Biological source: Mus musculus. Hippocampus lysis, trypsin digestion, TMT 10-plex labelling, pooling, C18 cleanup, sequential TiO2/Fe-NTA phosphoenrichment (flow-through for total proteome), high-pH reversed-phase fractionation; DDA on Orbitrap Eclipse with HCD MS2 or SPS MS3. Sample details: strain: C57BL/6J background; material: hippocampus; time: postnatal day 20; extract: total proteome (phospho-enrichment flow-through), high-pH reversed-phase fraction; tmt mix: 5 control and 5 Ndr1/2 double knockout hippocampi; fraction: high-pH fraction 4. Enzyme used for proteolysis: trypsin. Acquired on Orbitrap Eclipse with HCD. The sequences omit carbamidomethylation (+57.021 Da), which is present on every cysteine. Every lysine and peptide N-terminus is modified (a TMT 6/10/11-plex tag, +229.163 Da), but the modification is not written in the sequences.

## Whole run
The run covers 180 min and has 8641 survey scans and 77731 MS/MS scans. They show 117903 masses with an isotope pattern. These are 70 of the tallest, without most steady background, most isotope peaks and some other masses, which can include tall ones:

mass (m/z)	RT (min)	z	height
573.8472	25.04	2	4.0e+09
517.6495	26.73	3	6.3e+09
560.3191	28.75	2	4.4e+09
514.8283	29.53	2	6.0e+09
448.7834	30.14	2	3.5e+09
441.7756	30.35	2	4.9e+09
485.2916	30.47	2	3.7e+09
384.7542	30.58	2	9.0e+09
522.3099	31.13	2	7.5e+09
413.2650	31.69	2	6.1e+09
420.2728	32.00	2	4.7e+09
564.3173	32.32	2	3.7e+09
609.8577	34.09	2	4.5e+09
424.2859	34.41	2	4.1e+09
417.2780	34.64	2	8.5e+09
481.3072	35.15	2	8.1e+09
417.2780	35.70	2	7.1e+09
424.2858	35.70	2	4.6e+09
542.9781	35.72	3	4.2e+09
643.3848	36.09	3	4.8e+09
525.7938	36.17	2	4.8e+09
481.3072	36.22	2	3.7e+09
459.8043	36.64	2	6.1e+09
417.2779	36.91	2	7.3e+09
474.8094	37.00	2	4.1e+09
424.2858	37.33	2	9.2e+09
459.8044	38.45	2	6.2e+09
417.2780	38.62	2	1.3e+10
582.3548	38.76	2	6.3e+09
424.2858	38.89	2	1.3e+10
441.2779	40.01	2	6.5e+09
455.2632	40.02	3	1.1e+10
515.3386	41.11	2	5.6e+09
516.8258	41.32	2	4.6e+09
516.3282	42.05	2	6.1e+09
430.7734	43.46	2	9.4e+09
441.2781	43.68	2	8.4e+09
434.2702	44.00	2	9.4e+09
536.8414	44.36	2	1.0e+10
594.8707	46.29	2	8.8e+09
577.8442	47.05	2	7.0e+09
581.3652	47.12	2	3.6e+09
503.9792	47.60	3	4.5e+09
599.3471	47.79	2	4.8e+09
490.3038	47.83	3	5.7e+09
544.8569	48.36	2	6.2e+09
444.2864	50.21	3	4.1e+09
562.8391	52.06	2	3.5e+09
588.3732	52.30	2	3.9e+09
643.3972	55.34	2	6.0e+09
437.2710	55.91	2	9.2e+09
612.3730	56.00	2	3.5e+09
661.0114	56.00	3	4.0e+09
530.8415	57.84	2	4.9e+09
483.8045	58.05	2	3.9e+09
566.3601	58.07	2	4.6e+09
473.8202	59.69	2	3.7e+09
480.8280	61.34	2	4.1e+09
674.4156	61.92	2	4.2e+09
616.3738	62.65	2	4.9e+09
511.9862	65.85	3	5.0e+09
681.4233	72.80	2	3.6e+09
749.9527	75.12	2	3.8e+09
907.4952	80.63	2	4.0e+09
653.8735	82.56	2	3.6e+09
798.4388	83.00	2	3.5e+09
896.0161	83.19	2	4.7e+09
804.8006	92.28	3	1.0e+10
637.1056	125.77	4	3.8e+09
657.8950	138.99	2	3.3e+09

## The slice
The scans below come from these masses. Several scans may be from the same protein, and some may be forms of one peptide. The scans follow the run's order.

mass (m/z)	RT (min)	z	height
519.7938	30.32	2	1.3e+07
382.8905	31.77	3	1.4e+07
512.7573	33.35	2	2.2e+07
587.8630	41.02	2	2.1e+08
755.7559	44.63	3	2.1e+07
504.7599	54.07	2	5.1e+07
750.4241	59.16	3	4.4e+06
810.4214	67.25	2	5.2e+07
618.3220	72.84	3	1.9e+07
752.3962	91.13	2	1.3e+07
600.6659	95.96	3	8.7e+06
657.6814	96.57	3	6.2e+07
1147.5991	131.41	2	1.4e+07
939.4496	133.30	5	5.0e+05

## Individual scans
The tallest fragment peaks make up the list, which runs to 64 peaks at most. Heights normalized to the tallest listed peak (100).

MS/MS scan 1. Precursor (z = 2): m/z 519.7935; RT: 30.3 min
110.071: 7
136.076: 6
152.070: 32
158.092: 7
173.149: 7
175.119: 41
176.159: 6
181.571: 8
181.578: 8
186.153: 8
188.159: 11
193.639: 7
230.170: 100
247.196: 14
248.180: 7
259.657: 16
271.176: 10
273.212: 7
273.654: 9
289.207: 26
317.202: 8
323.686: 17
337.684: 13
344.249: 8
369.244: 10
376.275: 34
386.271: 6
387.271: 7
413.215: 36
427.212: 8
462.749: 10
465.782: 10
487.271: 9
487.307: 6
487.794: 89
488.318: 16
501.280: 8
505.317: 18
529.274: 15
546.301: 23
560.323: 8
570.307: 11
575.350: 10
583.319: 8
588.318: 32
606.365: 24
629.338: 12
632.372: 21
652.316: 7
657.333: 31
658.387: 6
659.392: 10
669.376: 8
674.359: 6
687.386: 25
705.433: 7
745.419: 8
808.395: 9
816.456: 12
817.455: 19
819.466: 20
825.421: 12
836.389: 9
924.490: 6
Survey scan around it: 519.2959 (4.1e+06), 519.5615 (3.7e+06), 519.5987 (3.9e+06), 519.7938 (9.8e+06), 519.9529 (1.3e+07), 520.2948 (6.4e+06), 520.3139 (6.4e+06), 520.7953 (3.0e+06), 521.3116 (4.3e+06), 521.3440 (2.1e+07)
Rank 1: SM(ox)STVIR (0.90)
Protein: Calcium-transporting ATPase (Atp2b3, Q0VF55)
Labelled peaks:
110.071: 7 = none
136.076: 6 = none
152.070: 32 = none
158.092: 7 = y_1-17
173.149: 7 = none
175.119: 41 = y_1
176.159: 6 = none
181.571: 8 = none
181.578: 8 = none
186.153: 8 = none
188.159: 11 = none
193.639: 7 = none
230.170: 100 = cleaved tag
247.196: 14 = none
248.180: 7 = none
259.657: 16 = none
271.176: 10 = y_2-17
273.212: 7 = none
273.654: 9 = none
289.207: 26 = a_1
317.202: 8 = b_1
323.686: 17 = none
337.684: 13 = none
344.249: 8 = none
369.244: 10 = none
376.275: 34 = none
386.271: 6 = none
387.271: 7 = y_3
413.215: 36 = none
427.212: 8 = none
462.749: 10 = none
465.782: 10 = none
487.271: 9 = b_3-64
487.307: 6 = none
487.794: 89 = prec-64^2+
488.318: 16 = y_4
501.280: 8 = none
505.317: 18 = none
529.274: 15 = none
546.301: 23 = none
560.323: 8 = none
570.307: 11 = none
575.350: 10 = y_5
583.319: 8 = none
588.318: 32 = b_4-64
606.365: 24 = none
629.338: 12 = none
632.372: 21 = none
652.316: 7 = b_4
657.333: 31 = none
658.387: 6 = y_6-64
659.392: 10 = none
669.376: 8 = none
674.359: 6 = none
687.386: 25 = b_5-64
705.433: 7 = none
745.419: 8 = none
808.395: 9 = none
816.456: 12 = none
817.455: 19 = none
819.466: 20 = none
825.421: 12 = none
836.389: 9 = none
924.490: 6 = none

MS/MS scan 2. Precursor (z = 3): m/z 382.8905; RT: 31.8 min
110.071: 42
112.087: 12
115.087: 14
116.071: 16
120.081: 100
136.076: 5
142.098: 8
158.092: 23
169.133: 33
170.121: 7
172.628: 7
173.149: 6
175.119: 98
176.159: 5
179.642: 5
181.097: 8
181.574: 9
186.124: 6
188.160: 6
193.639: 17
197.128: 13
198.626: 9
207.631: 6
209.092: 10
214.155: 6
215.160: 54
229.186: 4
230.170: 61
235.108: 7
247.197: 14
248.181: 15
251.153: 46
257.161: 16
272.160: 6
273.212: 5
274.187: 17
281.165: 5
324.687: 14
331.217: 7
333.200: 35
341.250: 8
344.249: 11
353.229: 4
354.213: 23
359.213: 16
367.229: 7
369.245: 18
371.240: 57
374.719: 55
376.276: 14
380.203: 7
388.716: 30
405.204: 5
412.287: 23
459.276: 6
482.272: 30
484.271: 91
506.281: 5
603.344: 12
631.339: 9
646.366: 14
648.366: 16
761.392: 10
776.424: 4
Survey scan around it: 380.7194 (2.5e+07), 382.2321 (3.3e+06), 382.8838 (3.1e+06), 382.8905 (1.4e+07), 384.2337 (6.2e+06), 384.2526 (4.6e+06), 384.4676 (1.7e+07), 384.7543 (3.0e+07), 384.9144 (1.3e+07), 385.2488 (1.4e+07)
Rank 1: RDFQPVR (0.99)
Protein: Calcium-transporting ATPase (Atp2b3, Q0VF55)
Labelled peaks:
110.071: 42 = none
112.087: 12 = Imm-R-17
115.087: 14 = none
116.071: 16 = none
120.081: 100 = Imm-F
136.076: 5 = none
142.098: 8 = none
158.092: 23 = y_1-17
169.133: 33 = int PV-28
170.121: 7 = none
172.628: 7 = none
173.149: 6 = none
175.119: 98 = y_1
176.159: 5 = none
179.642: 5 = none
181.097: 8 = none
181.574: 9 = none
186.124: 6 = y_3^2+
188.160: 6 = none
193.639: 17 = b_1^2+
197.128: 13 = int PV
198.626: 9 = none
207.631: 6 = none
209.092: 10 = none
214.155: 6 = none
215.160: 54 = none
229.186: 4 = none
230.170: 61 = cleaved tag
235.108: 7 = none
247.197: 14 = none
248.181: 15 = none
251.153: 46 = b_2^2+
257.161: 16 = y_2-17
272.160: 6 = none
273.212: 5 = none
274.187: 17 = y_2
281.165: 5 = none
324.687: 14 = b_3^2+
331.217: 7 = none
333.200: 35 = none
341.250: 8 = none
344.249: 11 = none
353.229: 4 = y_3-18
354.213: 23 = y_3-17
359.213: 16 = none
367.229: 7 = none
369.245: 18 = none
371.240: 57 = y_3
374.719: 55 = none
376.276: 14 = none
380.203: 7 = b_4-17^2+
388.716: 30 = b_4^2+
405.204: 5 = none
412.287: 23 = none
459.276: 6 = none
482.272: 30 = y_4-17
484.271: 91 = b_2-17
506.281: 5 = none
603.344: 12 = none
631.339: 9 = b_3-17
646.366: 14 = y_5
648.366: 16 = b_3
761.392: 10 = y_6
776.424: 4 = b_4

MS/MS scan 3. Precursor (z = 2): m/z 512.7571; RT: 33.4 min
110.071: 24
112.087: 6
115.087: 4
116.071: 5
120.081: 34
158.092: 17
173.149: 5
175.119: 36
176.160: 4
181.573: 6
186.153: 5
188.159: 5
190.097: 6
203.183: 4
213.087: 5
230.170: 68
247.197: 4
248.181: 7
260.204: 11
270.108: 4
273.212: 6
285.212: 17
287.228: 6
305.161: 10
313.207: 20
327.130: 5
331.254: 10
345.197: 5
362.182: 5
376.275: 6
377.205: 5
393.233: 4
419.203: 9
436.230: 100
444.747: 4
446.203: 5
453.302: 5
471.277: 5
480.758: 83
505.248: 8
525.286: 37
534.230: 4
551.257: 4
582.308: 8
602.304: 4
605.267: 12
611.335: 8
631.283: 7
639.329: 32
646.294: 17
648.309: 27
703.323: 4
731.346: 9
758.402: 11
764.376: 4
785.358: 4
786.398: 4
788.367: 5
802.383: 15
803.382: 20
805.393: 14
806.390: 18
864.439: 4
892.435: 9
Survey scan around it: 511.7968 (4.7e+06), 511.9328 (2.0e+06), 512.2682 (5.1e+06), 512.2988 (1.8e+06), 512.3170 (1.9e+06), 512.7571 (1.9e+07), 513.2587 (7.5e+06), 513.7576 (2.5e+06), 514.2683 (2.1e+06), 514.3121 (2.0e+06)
Rank 1: M(ox)PDGGFR (0.99)
Protein: Calcium-transporting ATPase (Atp2b3, Q0VF55)
Labelled peaks:
110.071: 24 = none
112.087: 6 = Imm-R-17
115.087: 4 = none
116.071: 5 = none
120.081: 34 = Imm-F
158.092: 17 = y_1-17
173.149: 5 = none
175.119: 36 = y_1
176.160: 4 = none
181.573: 6 = none
186.153: 5 = none
188.159: 5 = none
190.097: 6 = none
203.183: 4 = none
213.087: 5 = none
230.170: 68 = cleaved tag
247.197: 4 = none
248.181: 7 = none
260.204: 11 = none
270.108: 4 = int PDG
273.212: 6 = none
285.212: 17 = none
287.228: 6 = none
305.161: 10 = y_2-17
313.207: 20 = none
327.130: 5 = int PDGG
331.254: 10 = none
345.197: 5 = none
362.182: 5 = y_3-17
376.275: 6 = none
377.205: 5 = b_1
393.233: 4 = none
419.203: 9 = y_4-17
436.230: 100 = y_4
444.747: 4 = none
446.203: 5 = none
453.302: 5 = none
471.277: 5 = none
480.758: 83 = prec-64^2+
505.248: 8 = none
525.286: 37 = b_3-64
534.230: 4 = y_5-17
551.257: 4 = y_5
582.308: 8 = b_4-64
602.304: 4 = none
605.267: 12 = none
611.335: 8 = none
631.283: 7 = y_6-17
639.329: 32 = b_5-64
646.294: 17 = none
648.309: 27 = y_6
703.323: 4 = b_5
731.346: 9 = none
758.402: 11 = none
764.376: 4 = none
785.358: 4 = none
786.398: 4 = b_6-64
788.367: 5 = none
802.383: 15 = none
803.382: 20 = none
805.393: 14 = none
806.390: 18 = none
864.439: 4 = none
892.435: 9 = none

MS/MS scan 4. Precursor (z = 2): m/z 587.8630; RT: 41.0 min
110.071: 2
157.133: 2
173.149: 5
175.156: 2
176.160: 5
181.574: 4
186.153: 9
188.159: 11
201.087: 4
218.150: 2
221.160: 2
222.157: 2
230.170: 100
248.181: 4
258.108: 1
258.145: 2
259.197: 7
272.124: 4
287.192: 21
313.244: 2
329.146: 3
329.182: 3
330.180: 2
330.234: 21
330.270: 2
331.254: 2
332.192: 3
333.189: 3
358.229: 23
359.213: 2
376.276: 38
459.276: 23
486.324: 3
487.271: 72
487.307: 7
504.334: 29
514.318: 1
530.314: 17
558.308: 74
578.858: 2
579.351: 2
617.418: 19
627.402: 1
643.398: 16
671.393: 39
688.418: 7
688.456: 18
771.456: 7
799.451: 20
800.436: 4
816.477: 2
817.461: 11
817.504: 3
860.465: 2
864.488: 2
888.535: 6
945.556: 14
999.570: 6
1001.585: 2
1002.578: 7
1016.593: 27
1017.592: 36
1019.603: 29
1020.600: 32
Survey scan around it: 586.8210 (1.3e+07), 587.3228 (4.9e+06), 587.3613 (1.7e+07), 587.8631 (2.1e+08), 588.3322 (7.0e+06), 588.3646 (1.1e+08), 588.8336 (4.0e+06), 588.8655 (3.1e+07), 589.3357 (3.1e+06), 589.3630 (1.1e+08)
Rank 1: GAEALQK (0.99)
Protein: Calcium-transporting ATPase (Atp2b3, Q0VF55)
Labelled peaks:
110.071: 2 = none
157.133: 2 = none
173.149: 5 = none
175.156: 2 = none
176.160: 5 = none
181.574: 4 = none
186.153: 9 = none
188.159: 11 = none
201.087: 4 = int AE
218.150: 2 = none
221.160: 2 = none
222.157: 2 = none
230.170: 100 = cleaved tag
248.181: 4 = none
258.108: 1 = none
258.145: 2 = none
259.197: 7 = a_1
272.124: 4 = int AEA
287.192: 21 = b_1
313.244: 2 = none
329.146: 3 = none
329.182: 3 = none
330.180: 2 = none
330.234: 21 = a_2
330.270: 2 = none
331.254: 2 = none
332.192: 3 = none
333.189: 3 = none
358.229: 23 = b_2
359.213: 2 = none
376.276: 38 = y_1
459.276: 23 = a_3
486.324: 3 = y_2-18
487.271: 72 = b_3
487.307: 7 = y_2-17
504.334: 29 = y_2
514.318: 1 = none
530.314: 17 = a_4
558.308: 74 = b_4
578.858: 2 = prec-18^2+
579.351: 2 = prec-17^2+
617.418: 19 = y_3
627.402: 1 = none
643.398: 16 = a_5
671.393: 39 = b_5
688.418: 7 = none
688.456: 18 = y_4
771.456: 7 = a_6
799.451: 20 = b_6
800.436: 4 = none
816.477: 2 = none
817.461: 11 = none
817.504: 3 = y_5
860.465: 2 = none
864.488: 2 = none
888.535: 6 = y_6
945.556: 14 = none
999.570: 6 = none
1001.585: 2 = none
1002.578: 7 = none
1016.593: 27 = none
1017.592: 36 = none
1019.603: 29 = none
1020.600: 32 = none

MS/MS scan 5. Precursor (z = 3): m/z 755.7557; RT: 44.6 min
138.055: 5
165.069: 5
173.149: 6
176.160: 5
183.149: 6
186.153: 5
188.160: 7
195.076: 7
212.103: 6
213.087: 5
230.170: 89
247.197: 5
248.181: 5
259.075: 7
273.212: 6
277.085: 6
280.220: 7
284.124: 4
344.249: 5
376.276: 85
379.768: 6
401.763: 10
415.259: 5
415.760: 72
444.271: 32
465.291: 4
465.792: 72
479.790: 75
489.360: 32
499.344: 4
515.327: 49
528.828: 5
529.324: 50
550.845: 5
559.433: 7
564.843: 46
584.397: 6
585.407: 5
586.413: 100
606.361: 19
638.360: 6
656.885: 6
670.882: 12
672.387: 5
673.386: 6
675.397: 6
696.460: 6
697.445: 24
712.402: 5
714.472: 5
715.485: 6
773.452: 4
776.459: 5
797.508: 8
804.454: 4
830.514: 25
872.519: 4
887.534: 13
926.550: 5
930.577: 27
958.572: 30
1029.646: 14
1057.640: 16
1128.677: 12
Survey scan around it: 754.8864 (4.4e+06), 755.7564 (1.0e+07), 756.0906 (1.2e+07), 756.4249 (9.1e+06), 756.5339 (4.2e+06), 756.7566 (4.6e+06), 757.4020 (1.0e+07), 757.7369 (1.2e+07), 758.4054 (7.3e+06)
Rank 1: KQDGAVAM(ox)EM(ox)QPLK (0.99)
Protein: Calcium-transporting ATPase (Atp2b3, Q0VF55)
Labelled peaks:
138.055: 5 = none
165.069: 5 = none
173.149: 6 = none
176.160: 5 = none
183.149: 6 = none
186.153: 5 = none
188.160: 7 = none
195.076: 7 = none
212.103: 6 = none
213.087: 5 = none
230.170: 89 = cleaved tag
247.197: 5 = none
248.181: 5 = none
259.075: 7 = int M(ox)E-18
273.212: 6 = none
277.085: 6 = int M(ox)E
280.220: 7 = none
284.124: 4 = none
344.249: 5 = none
376.276: 85 = y_1
379.768: 6 = none
401.763: 10 = none
415.259: 5 = none
415.760: 72 = b_3^2+
444.271: 32 = b_4^2+
465.291: 4 = none
465.792: 72 = none
479.790: 75 = b_5^2+
489.360: 32 = y_2
499.344: 4 = none
515.327: 49 = none
528.828: 5 = none
529.324: 50 = b_6^2+
550.845: 5 = none
559.433: 7 = a_1
564.843: 46 = b_7^2+
584.397: 6 = none
585.407: 5 = none
586.413: 100 = y_3
606.361: 19 = none
638.360: 6 = b_8^2+
656.885: 6 = none
670.882: 12 = none
672.387: 5 = none
673.386: 6 = none
675.397: 6 = none
696.460: 6 = y_4-18
697.445: 24 = y_4-17
712.402: 5 = none
714.472: 5 = y_4
715.485: 6 = b_2
773.452: 4 = none
776.459: 5 = none
797.508: 8 = y_5-64
804.454: 4 = none
830.514: 25 = b_3
872.519: 4 = none
887.534: 13 = b_4
926.550: 5 = y_6-64
930.577: 27 = a_5
958.572: 30 = b_5
1029.646: 14 = a_6
1057.640: 16 = b_6
1128.677: 12 = b_7

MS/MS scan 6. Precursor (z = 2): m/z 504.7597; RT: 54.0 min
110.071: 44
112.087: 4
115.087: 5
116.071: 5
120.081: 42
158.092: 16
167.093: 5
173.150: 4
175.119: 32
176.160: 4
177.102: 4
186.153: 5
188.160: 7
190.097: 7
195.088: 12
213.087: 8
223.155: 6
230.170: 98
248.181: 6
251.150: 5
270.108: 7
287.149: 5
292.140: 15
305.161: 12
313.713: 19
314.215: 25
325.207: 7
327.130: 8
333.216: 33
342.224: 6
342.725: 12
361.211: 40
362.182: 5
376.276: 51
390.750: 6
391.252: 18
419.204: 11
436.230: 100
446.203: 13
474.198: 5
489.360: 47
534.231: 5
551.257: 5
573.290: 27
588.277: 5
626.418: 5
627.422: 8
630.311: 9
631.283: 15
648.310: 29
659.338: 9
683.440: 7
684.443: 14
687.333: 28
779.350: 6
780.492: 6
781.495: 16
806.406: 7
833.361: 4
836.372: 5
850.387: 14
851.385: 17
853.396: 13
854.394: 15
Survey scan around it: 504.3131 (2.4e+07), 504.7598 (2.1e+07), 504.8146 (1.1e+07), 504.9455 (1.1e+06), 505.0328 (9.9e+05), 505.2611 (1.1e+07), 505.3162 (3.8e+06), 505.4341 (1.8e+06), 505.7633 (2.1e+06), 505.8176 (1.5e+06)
Against scan 3, the neutral mass is about 15.99 Da lighter. The peaks in common include that scan's y_1, y_4, y_5 and y_6. Moved by the same mass: that scan's b_1 to 361.211, b_5 to 687.333.
Rank 1: MPDGGFR (0.99)
Protein: Calcium-transporting ATPase (Atp2b3, Q0VF55)
Labelled peaks:
110.071: 44 = none
112.087: 4 = Imm-R-17
115.087: 5 = none
116.071: 5 = none
120.081: 42 = Imm-F
158.092: 16 = y_1-17
167.093: 5 = none
173.150: 4 = none
175.119: 32 = y_1
176.160: 4 = none
177.102: 4 = none
186.153: 5 = none
188.160: 7 = none
190.097: 7 = none
195.088: 12 = none
213.087: 8 = none
223.155: 6 = none
230.170: 98 = cleaved tag
248.181: 6 = none
251.150: 5 = none
270.108: 7 = int PDG
287.149: 5 = none
292.140: 15 = none
305.161: 12 = y_2-17
313.713: 19 = none
314.215: 25 = none
325.207: 7 = none
327.130: 8 = int PDGG
333.216: 33 = a_1
342.224: 6 = none
342.725: 12 = none
361.211: 40 = b_1
362.182: 5 = y_3-17
376.276: 51 = none
390.750: 6 = none
391.252: 18 = none
419.204: 11 = y_4-17
436.230: 100 = y_4
446.203: 13 = none
474.198: 5 = int PDGGF
489.360: 47 = none
534.231: 5 = y_5-17
551.257: 5 = y_5
573.290: 27 = b_3
588.277: 5 = none
626.418: 5 = none
627.422: 8 = none
630.311: 9 = b_4
631.283: 15 = y_6-17
648.310: 29 = y_6
659.338: 9 = a_5
683.440: 7 = none
684.443: 14 = none
687.333: 28 = b_5
779.350: 6 = none
780.492: 6 = none
781.495: 16 = none
806.406: 7 = none
833.361: 4 = none
836.372: 5 = none
850.387: 14 = none
851.385: 17 = none
853.396: 13 = none
854.394: 15 = none

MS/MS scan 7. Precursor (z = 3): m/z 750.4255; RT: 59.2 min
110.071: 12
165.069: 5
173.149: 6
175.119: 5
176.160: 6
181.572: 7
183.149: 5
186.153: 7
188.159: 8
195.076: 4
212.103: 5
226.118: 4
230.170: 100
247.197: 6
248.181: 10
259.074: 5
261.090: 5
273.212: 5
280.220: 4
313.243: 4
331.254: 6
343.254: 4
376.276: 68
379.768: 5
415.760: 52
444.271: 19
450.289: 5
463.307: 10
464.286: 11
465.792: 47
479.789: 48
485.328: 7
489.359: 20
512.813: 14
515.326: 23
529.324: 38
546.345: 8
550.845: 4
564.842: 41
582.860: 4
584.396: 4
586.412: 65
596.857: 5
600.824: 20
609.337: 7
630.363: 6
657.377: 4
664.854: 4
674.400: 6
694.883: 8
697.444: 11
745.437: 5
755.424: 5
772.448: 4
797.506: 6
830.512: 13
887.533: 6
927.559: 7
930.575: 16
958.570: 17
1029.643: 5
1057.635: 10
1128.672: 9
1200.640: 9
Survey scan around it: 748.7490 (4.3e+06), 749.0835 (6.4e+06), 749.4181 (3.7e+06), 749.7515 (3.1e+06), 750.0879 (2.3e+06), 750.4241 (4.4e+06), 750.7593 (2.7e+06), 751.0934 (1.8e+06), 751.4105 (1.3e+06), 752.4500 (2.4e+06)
Compared with scan 5, the neutral mass is about 15.99 Da lighter. The peaks in common include that scan's b_5^2+, b_6, b_6^2+, b_7, b_7^2+, y_1, y_2 and y_3. Moved by the same mass, divided by the ion's charge: scan 5's b_8^2+ to 630.363.
Rank 1: KQDGAVAMEM(ox)QPLK (0.98)
Protein: Calcium-transporting ATPase (Atp2b3, Q0VF55)
Labelled peaks:
110.071: 12 = none
165.069: 5 = none
173.149: 6 = none
175.119: 5 = none
176.160: 6 = none
181.572: 7 = none
183.149: 5 = none
186.153: 7 = none
188.159: 8 = none
195.076: 4 = none
212.103: 5 = none
226.118: 4 = int QP
230.170: 100 = cleaved tag
247.197: 6 = none
248.181: 10 = none
259.074: 5 = none
261.090: 5 = int ME
273.212: 5 = none
280.220: 4 = none
313.243: 4 = none
331.254: 6 = none
343.254: 4 = none
376.276: 68 = y_1
379.768: 5 = none
415.760: 52 = b_3^2+
444.271: 19 = b_4^2+
450.289: 5 = none
463.307: 10 = none
464.286: 11 = none
465.792: 47 = none
479.789: 48 = b_5^2+
485.328: 7 = none
489.359: 20 = y_2
512.813: 14 = none
515.326: 23 = none
529.324: 38 = b_6^2+
546.345: 8 = none
550.845: 4 = none
564.842: 41 = b_7^2+
582.860: 4 = none
584.396: 4 = none
586.412: 65 = y_3
596.857: 5 = none
600.824: 20 = none
609.337: 7 = none
630.363: 6 = b_8^2+
657.377: 4 = none
664.854: 4 = none
674.400: 6 = none
694.883: 8 = b_9^2+
697.444: 11 = y_4-17
745.437: 5 = none
755.424: 5 = none
772.448: 4 = none
797.506: 6 = y_5-64
830.512: 13 = b_3
887.533: 6 = b_4
927.559: 7 = none
930.575: 16 = a_5
958.570: 17 = b_5
1029.643: 5 = a_6
1057.635: 10 = b_6
1128.672: 9 = b_7
1200.640: 9 = none

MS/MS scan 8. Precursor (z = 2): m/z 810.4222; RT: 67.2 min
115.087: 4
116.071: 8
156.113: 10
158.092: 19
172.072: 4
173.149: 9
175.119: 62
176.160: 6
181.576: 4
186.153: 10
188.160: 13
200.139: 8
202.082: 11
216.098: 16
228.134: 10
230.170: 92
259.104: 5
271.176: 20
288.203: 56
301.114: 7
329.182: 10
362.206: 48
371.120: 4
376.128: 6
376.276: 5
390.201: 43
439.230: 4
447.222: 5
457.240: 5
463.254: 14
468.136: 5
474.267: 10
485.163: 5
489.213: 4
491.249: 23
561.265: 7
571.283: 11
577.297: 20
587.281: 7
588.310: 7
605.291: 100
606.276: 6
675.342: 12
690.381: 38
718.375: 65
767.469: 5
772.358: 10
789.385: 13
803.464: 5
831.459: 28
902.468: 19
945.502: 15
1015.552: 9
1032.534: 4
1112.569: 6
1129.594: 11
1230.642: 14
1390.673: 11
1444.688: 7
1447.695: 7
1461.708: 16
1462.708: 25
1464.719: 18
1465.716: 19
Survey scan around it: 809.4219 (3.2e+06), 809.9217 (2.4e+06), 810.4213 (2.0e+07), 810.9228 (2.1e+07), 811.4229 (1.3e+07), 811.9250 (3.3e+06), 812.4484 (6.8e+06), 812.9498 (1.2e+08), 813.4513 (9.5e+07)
Rank 1: CTNILNSNGELR (0.99)
Protein: Calcium-transporting ATPase (Atp2b3, Q0VF55)
Labelled peaks:
115.087: 4 = none
116.071: 8 = none
156.113: 10 = none
158.092: 19 = y_1-17
172.072: 4 = int NG
173.149: 9 = none
175.119: 62 = y_1
176.160: 6 = none
181.576: 4 = none
186.153: 10 = none
188.160: 13 = none
200.139: 8 = int NI-28
202.082: 11 = int NS
216.098: 16 = int TN
228.134: 10 = int NI
230.170: 92 = cleaved tag
259.104: 5 = int SNG
271.176: 20 = y_2-17
288.203: 56 = y_2
301.114: 7 = int NGE
329.182: 10 = int TNI
362.206: 48 = a_1
371.120: 4 = none
376.128: 6 = none
376.276: 5 = none
390.201: 43 = b_1
439.230: 4 = none
447.222: 5 = none
457.240: 5 = y_4-17
463.254: 14 = a_2
468.136: 5 = none
474.267: 10 = y_4
485.163: 5 = none
489.213: 4 = none
491.249: 23 = b_2
561.265: 7 = none
571.283: 11 = y_5-17
577.297: 20 = a_3
587.281: 7 = b_3-18
588.310: 7 = y_5
605.291: 100 = b_3
606.276: 6 = none
675.342: 12 = y_6
690.381: 38 = a_4
718.375: 65 = b_4
767.469: 5 = none
772.358: 10 = y_7-17
789.385: 13 = y_7
803.464: 5 = a_5
831.459: 28 = b_5
902.468: 19 = y_8
945.502: 15 = b_6
1015.552: 9 = y_9
1032.534: 4 = b_7
1112.569: 6 = y_10-17
1129.594: 11 = y_10
1230.642: 14 = y_11
1390.673: 11 = none
1444.688: 7 = none
1447.695: 7 = none
1461.708: 16 = none
1462.708: 25 = none
1464.719: 18 = none
1465.716: 19 = none

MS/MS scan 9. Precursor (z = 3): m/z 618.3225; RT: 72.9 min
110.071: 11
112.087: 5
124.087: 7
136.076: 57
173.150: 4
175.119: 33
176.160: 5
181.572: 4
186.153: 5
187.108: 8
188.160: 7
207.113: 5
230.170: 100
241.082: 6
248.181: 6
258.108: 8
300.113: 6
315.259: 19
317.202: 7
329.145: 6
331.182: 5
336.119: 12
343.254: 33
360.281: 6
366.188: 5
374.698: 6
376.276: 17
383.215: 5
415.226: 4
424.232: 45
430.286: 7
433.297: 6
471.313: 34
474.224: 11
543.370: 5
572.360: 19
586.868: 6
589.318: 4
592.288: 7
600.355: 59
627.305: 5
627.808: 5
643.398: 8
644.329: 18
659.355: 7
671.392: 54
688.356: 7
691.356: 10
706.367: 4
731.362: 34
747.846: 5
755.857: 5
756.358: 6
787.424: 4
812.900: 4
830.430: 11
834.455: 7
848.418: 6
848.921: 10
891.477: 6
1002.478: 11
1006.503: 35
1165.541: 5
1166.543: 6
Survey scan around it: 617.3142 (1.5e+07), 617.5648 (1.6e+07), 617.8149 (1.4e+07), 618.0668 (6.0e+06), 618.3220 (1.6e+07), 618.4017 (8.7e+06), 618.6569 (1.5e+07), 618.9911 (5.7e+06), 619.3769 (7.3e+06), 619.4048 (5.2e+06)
Rank 1: IQEAYGDVSGLCRR (0.99)
Protein: Calcium-transporting ATPase (Atp2b3, Q0VF55)
Labelled peaks:
110.071: 11 = none
112.087: 5 = Imm-R-17
124.087: 7 = none
136.076: 57 = Imm-Y
173.150: 4 = none
175.119: 33 = y_1
176.160: 5 = none
181.572: 4 = none
186.153: 5 = none
187.108: 8 = int VS
188.160: 7 = none
207.113: 5 = none
230.170: 100 = cleaved tag
241.082: 6 = none
248.181: 6 = none
258.108: 8 = int QE
300.113: 6 = none
315.259: 19 = a_1
317.202: 7 = none
329.145: 6 = int QEA
331.182: 5 = y_5^2+
336.119: 12 = int YGD
343.254: 33 = b_1
360.281: 6 = none
366.188: 5 = y_6-17^2+
374.698: 6 = y_6^2+
376.276: 17 = none
383.215: 5 = none
415.226: 4 = y_7-18^2+
424.232: 45 = y_7^2+
430.286: 7 = none
433.297: 6 = none
471.313: 34 = b_2
474.224: 11 = y_3-17
543.370: 5 = none
572.360: 19 = a_3
586.868: 6 = none
589.318: 4 = none
592.288: 7 = none
600.355: 59 = b_3
627.305: 5 = y_11^2+
627.808: 5 = y_11^2+ M+1
643.398: 8 = a_4
644.329: 18 = y_5-17
659.355: 7 = none
671.392: 54 = b_4
688.356: 7 = none
691.356: 10 = none
706.367: 4 = none
731.362: 34 = y_6-17
747.846: 5 = none
755.857: 5 = y_13^2+
756.358: 6 = y_13^2+ M+1
787.424: 4 = none
812.900: 4 = none
830.430: 11 = y_7-17
834.455: 7 = b_5
848.418: 6 = none
848.921: 10 = none
891.477: 6 = b_6
1002.478: 11 = y_9-17
1006.503: 35 = b_7
1165.541: 5 = y_10-17
1166.543: 6 = y_10-17 M+1

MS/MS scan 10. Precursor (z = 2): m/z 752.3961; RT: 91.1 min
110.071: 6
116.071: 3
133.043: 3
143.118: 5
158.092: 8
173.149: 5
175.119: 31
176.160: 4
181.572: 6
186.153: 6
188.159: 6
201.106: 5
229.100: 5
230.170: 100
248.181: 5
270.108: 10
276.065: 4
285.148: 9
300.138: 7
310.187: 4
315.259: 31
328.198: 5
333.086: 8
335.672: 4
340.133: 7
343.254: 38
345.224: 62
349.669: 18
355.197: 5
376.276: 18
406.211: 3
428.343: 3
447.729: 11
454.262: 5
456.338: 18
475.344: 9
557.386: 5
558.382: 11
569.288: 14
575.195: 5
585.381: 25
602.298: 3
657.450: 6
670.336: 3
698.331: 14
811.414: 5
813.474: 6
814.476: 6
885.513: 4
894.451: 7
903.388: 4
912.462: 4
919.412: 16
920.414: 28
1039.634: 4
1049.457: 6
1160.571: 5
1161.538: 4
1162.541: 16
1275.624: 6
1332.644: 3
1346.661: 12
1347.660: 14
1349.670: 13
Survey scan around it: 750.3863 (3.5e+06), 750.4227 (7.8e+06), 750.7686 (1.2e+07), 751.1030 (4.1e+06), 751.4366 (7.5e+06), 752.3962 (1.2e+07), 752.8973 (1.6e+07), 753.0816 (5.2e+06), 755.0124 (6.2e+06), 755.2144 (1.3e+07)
Rank 1: IIEPMACDGLR (0.99)
Protein: Calcium-transporting ATPase (Atp2b3, Q0VF55)
Labelled peaks:
110.071: 6 = none
116.071: 3 = none
133.043: 3 = Imm-C(cam)
143.118: 5 = none
158.092: 8 = y_1-17
173.149: 5 = none
175.119: 31 = y_1
176.160: 4 = none
181.572: 6 = none
186.153: 6 = none
188.159: 6 = none
201.106: 5 = none
229.100: 5 = none
230.170: 100 = cleaved tag
248.181: 5 = none
270.108: 10 = none
276.065: 4 = none
285.148: 9 = none
300.138: 7 = int PMA
310.187: 4 = none
315.259: 31 = a_1
328.198: 5 = y_3-17
333.086: 8 = int CDG
335.672: 4 = none
340.133: 7 = none
343.254: 38 = b_1
345.224: 62 = y_3
349.669: 18 = none
355.197: 5 = none
376.276: 18 = none
406.211: 3 = none
428.343: 3 = a_2
447.729: 11 = none
454.262: 5 = none
456.338: 18 = b_2
475.344: 9 = none
557.386: 5 = a_3
558.382: 11 = none
569.288: 14 = none
575.195: 5 = int PMACD
585.381: 25 = b_3
602.298: 3 = none
657.450: 6 = none
670.336: 3 = none
698.331: 14 = none
811.414: 5 = none
813.474: 6 = b_5
814.476: 6 = none
885.513: 4 = none
894.451: 7 = none
903.388: 4 = none
912.462: 4 = none
919.412: 16 = y_8
920.414: 28 = none
1039.634: 4 = none
1049.457: 6 = none
1160.571: 5 = none
1161.538: 4 = y_10
1162.541: 16 = none
1275.624: 6 = none
1332.644: 3 = none
1346.661: 12 = none
1347.660: 14 = none
1349.670: 13 = none

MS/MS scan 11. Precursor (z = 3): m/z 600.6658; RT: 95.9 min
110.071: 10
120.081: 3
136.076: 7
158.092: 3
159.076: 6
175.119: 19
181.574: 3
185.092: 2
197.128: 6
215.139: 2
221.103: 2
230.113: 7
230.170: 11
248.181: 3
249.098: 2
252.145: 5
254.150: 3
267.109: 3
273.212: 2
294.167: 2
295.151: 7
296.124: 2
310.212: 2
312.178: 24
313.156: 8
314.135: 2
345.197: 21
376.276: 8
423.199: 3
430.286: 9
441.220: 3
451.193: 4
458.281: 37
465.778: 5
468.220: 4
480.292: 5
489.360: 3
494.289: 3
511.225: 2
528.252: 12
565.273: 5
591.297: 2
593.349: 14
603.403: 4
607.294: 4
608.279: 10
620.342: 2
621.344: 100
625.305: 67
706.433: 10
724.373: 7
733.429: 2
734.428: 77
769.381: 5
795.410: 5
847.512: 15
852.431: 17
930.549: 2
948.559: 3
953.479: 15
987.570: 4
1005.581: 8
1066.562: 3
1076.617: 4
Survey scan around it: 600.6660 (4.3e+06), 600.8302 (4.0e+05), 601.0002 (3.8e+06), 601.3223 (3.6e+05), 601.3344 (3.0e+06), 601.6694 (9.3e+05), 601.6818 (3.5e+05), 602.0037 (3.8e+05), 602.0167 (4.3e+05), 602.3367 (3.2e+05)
Rank 1: DLYILTGAVPSEHR (0.99)
Protein: Endonuclease domain-containing 1 protein (Endod1, Q8C522)
Labelled peaks:
110.071: 10 = Imm-H
120.081: 3 = none
136.076: 7 = Imm-Y
158.092: 3 = y_1-17
159.076: 6 = int TG
175.119: 19 = y_1
181.574: 3 = none
185.092: 2 = int PS
197.128: 6 = int VP
215.139: 2 = int LT
221.103: 2 = none
230.113: 7 = int TGA
230.170: 11 = cleaved tag
248.181: 3 = none
249.098: 2 = int EH-18
252.145: 5 = none
254.150: 3 = none
267.109: 3 = int EH
273.212: 2 = none
294.167: 2 = y_2-18
295.151: 7 = y_2-17
296.124: 2 = int PSE-18
310.212: 2 = none
312.178: 24 = y_2
313.156: 8 = y_5^2+
314.135: 2 = int PSE
345.197: 21 = b_1
376.276: 8 = none
423.199: 3 = none
430.286: 9 = a_2
441.220: 3 = y_3
451.193: 4 = int PSEH
458.281: 37 = b_2
465.778: 5 = none
468.220: 4 = none
480.292: 5 = none
489.360: 3 = none
494.289: 3 = none
511.225: 2 = y_4-17
528.252: 12 = y_4
565.273: 5 = none
591.297: 2 = none
593.349: 14 = a_3
603.403: 4 = none
607.294: 4 = y_5-18
608.279: 10 = y_5-17
620.342: 2 = none
621.344: 100 = b_3
625.305: 67 = y_5
706.433: 10 = a_4
724.373: 7 = y_6
733.429: 2 = none
734.428: 77 = b_4
769.381: 5 = none
795.410: 5 = y_7
847.512: 15 = b_5
852.431: 17 = y_8
930.549: 2 = b_6-18
948.559: 3 = b_6
953.479: 15 = y_9
987.570: 4 = b_7-18
1005.581: 8 = b_7
1066.562: 3 = y_10
1076.617: 4 = b_8

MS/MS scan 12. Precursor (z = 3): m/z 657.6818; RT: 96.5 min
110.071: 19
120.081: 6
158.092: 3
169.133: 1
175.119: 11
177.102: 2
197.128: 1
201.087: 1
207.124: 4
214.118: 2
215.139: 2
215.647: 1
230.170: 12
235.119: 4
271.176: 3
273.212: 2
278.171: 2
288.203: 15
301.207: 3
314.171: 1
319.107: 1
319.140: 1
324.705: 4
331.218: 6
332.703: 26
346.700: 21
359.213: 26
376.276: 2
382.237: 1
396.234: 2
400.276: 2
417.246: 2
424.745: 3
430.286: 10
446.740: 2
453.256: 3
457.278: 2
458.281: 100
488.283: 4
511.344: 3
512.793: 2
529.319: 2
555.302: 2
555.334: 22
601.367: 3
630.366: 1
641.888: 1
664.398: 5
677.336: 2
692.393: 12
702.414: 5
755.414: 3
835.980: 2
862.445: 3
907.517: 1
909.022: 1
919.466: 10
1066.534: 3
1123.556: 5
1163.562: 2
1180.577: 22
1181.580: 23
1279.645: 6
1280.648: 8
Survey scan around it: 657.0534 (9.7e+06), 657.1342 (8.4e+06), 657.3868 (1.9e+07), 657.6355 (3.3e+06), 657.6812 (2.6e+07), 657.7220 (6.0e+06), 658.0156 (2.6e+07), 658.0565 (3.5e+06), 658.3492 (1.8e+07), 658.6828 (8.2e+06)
Rank 1: EVPHVGGFGCTLAELR (0.99)
Protein: Calcium-transporting ATPase (Atp2b3, Q0VF55)
Labelled peaks:
110.071: 19 = Imm-H
120.081: 6 = Imm-F
158.092: 3 = y_1-17
169.133: 1 = int VP-28
175.119: 11 = y_1
177.102: 2 = none
197.128: 1 = int VP
201.087: 1 = int AE
207.124: 4 = int PH-28
214.118: 2 = int VGG
215.139: 2 = int TL
215.647: 1 = none
230.170: 12 = cleaved tag
235.119: 4 = int PH
271.176: 3 = y_2-17
273.212: 2 = none
278.171: 2 = none
288.203: 15 = y_2
301.207: 3 = none
314.171: 1 = int LAE
319.107: 1 = int GCT
319.140: 1 = int GGFG
324.705: 4 = none
331.218: 6 = a_1
332.703: 26 = none
346.700: 21 = b_4^2+
359.213: 26 = b_1
376.276: 2 = none
382.237: 1 = none
396.234: 2 = b_5^2+
400.276: 2 = none
417.246: 2 = y_3
424.745: 3 = b_6^2+
430.286: 10 = a_2
446.740: 2 = none
453.256: 3 = b_7^2+
457.278: 2 = none
458.281: 100 = b_2
488.283: 4 = y_4
511.344: 3 = none
512.793: 2 = none
529.319: 2 = none
555.302: 2 = b_9^2+
555.334: 22 = b_3
601.367: 3 = y_5
630.366: 1 = none
641.888: 1 = none
664.398: 5 = a_4
677.336: 2 = none
692.393: 12 = b_4
702.414: 5 = y_6
755.414: 3 = none
835.980: 2 = none
862.445: 3 = y_7
907.517: 1 = none
909.022: 1 = none
919.466: 10 = y_8
1066.534: 3 = y_9
1123.556: 5 = y_10
1163.562: 2 = y_11-17
1180.577: 22 = y_11
1181.580: 23 = y_11 M+1
1279.645: 6 = y_12
1280.648: 8 = y_12 M+1

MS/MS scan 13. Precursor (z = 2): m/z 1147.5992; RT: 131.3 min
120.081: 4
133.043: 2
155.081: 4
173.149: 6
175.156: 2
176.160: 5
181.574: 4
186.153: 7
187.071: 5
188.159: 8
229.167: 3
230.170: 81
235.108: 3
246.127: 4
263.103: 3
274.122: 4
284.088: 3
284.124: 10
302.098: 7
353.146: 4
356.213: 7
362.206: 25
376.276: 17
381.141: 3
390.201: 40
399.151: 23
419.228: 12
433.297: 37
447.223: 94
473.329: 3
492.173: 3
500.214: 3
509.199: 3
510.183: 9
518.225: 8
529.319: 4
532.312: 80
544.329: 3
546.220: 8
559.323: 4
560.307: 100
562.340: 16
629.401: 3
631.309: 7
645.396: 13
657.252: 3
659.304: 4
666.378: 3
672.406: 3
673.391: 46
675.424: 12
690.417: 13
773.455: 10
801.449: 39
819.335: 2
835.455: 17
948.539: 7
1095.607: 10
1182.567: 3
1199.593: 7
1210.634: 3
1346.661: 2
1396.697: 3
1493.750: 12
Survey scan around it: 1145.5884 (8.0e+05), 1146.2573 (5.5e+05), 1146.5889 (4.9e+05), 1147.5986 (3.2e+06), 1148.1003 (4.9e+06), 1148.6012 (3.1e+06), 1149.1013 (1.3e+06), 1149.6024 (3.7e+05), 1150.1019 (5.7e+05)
Rank 1: CGIIQPGEDFLCLEGK (0.99)
Protein: Calcium-transporting ATPase (Atp2b3, Q0VF55)
Labelled peaks:
120.081: 4 = Imm-F
133.043: 2 = Imm-C(cam)
155.081: 4 = int PG
173.149: 6 = none
175.156: 2 = none
176.160: 5 = none
181.574: 4 = none
186.153: 7 = none
187.071: 5 = int GE
188.159: 8 = none
229.167: 3 = none
230.170: 81 = cleaved tag
235.108: 3 = int DF-28
246.127: 4 = int LC-28
263.103: 3 = int DF
274.122: 4 = int LC
284.088: 3 = int GED-18
284.124: 10 = int PGE
302.098: 7 = int GED
353.146: 4 = none
356.213: 7 = none
362.206: 25 = a_1
376.276: 17 = y_1
381.141: 3 = none
390.201: 40 = b_1
399.151: 23 = int PGED
419.228: 12 = a_2
433.297: 37 = y_2
447.223: 94 = b_2
473.329: 3 = none
492.173: 3 = none
500.214: 3 = none
509.199: 3 = none
510.183: 9 = none
518.225: 8 = none
529.319: 4 = none
532.312: 80 = a_3
544.329: 3 = y_3-18
546.220: 8 = int PGEDF
559.323: 4 = none
560.307: 100 = b_3
562.340: 16 = y_3
629.401: 3 = none
631.309: 7 = none
645.396: 13 = a_4
657.252: 3 = none
659.304: 4 = int PGEDFL
666.378: 3 = none
672.406: 3 = none
673.391: 46 = b_4
675.424: 12 = y_4
690.417: 13 = none
773.455: 10 = a_5
801.449: 39 = b_5
819.335: 2 = none
835.455: 17 = y_5
948.539: 7 = y_6
1095.607: 10 = y_7
1182.567: 3 = b_9-17
1199.593: 7 = b_9
1210.634: 3 = y_8
1346.661: 2 = b_10
1396.697: 3 = y_10
1493.750: 12 = y_11

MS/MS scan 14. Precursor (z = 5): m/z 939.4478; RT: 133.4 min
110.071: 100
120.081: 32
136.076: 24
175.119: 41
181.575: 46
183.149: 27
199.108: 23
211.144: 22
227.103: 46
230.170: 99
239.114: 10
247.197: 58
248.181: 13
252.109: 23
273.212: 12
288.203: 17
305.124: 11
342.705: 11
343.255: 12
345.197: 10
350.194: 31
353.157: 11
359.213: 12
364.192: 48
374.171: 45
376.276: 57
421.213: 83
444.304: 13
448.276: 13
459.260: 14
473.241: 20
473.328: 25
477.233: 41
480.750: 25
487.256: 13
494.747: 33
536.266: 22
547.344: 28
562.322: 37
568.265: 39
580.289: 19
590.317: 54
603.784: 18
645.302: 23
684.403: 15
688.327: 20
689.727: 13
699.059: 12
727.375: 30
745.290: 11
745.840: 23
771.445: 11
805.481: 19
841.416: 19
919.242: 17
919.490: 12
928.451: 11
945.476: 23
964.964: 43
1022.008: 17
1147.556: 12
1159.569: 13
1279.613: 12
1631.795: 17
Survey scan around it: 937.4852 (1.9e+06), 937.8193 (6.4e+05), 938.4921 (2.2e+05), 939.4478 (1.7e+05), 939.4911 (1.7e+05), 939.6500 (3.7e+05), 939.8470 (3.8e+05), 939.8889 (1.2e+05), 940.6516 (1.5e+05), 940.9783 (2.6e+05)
Rank 1: SCIHNFM(ox)ATPEFLINDYTHNIPLIDDTDVDENEERLR via the M+1 peak (0.65); alternatively SCIHNFM(ox)ATPEFLINDYTHN(deam)IPLIDDTDVDENEERLR (0.20); alternatively SCIHNFM(ox)ATPEFLIN(deam)DYTHNIPLIDDTDVDENEERLR (0.05)
Either deamidation, or the instrument picked a heavier isotope.
Protein: Calcium-transporting ATPase (Atp2b3, Q0VF55)
Labelled peaks (first sequence):
110.071: 100 = Imm-H
120.081: 32 = Imm-F
136.076: 24 = Imm-Y
175.119: 41 = y_1
181.575: 46 = none
183.149: 27 = int IP-28
199.108: 23 = int TP
211.144: 22 = int IP
227.103: 46 = int PE
230.170: 99 = cleaved tag
239.114: 10 = int TH
247.197: 58 = none
248.181: 13 = none
252.109: 23 = int HN
273.212: 12 = none
288.203: 17 = y_2
305.124: 11 = none
342.705: 11 = none
343.255: 12 = none
345.197: 10 = none
350.194: 31 = none
353.157: 11 = int THN
359.213: 12 = none
364.192: 48 = b_4^2+
374.171: 45 = int PEF
376.276: 57 = none
421.213: 83 = b_5^2+
444.304: 13 = y_3
448.276: 13 = none
459.260: 14 = none
473.241: 20 = y_7^2+
473.328: 25 = none
477.233: 41 = b_2
480.750: 25 = none
487.256: 13 = int PEFL
494.747: 33 = b_6^2+
536.266: 22 = none
547.344: 28 = none
562.322: 37 = a_3
568.265: 39 = b_7^2+
580.289: 19 = y_9^2+
590.317: 54 = b_3
603.784: 18 = b_8^2+
645.302: 23 = b_9-18^2+
684.403: 15 = none
688.327: 20 = y_11^2+
689.727: 13 = none
699.059: 12 = none
727.375: 30 = b_4
745.290: 11 = none
745.840: 23 = y_12^2+
771.445: 11 = none
805.481: 19 = none
841.416: 19 = b_5
919.242: 17 = none
919.490: 12 = none
928.451: 11 = y_7-17
945.476: 23 = y_7
964.964: 43 = y_16^2+
1022.008: 17 = none
1147.556: 12 = none
1159.569: 13 = y_9
1279.613: 12 = none
1631.795: 17 = none

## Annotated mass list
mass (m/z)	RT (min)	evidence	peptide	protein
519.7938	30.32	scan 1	SM(ox)STVIR	Atp2b3
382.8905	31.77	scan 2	RDFQPVR	Atp2b3
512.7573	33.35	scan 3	M(ox)PDGGFR	Atp2b3
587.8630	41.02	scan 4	GAEALQK	Atp2b3
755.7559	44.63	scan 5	KQDGAVAM(ox)EM(ox)QPLK	Atp2b3
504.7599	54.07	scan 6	MPDGGFR	Atp2b3
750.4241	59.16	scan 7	KQDGAVAMEM(ox)QPLK	Atp2b3
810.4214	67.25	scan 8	CTNILNSNGELR	Atp2b3
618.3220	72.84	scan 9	IQEAYGDVSGLCRR	Atp2b3
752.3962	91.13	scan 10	IIEPMACDGLR	Atp2b3
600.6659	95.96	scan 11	DLYILTGAVPSEHR	Endod1
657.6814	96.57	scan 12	EVPHVGGFGCTLAELR	Atp2b3
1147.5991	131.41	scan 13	CGIIQPGEDFLCLEGK	Atp2b3
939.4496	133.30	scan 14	SCIHNFM(ox)ATPEFLINDYTHNIPLIDDTDVDENEERLR via the M+1 peak (uncertain)	Atp2b3

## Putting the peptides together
- Scans 1, 2, 3, 4, 5, 6, 7, 8, 9, 10, 12, 13 and 14: 11 peptides of Calcium-transporting ATPase (Atp2b3, Q0VF55). These scans cover residues 20-35, 42-62, 322-335, 556-562, 582-595, 609-620, 634-644, 719-734 and 1136-1172 of its 1220 residues.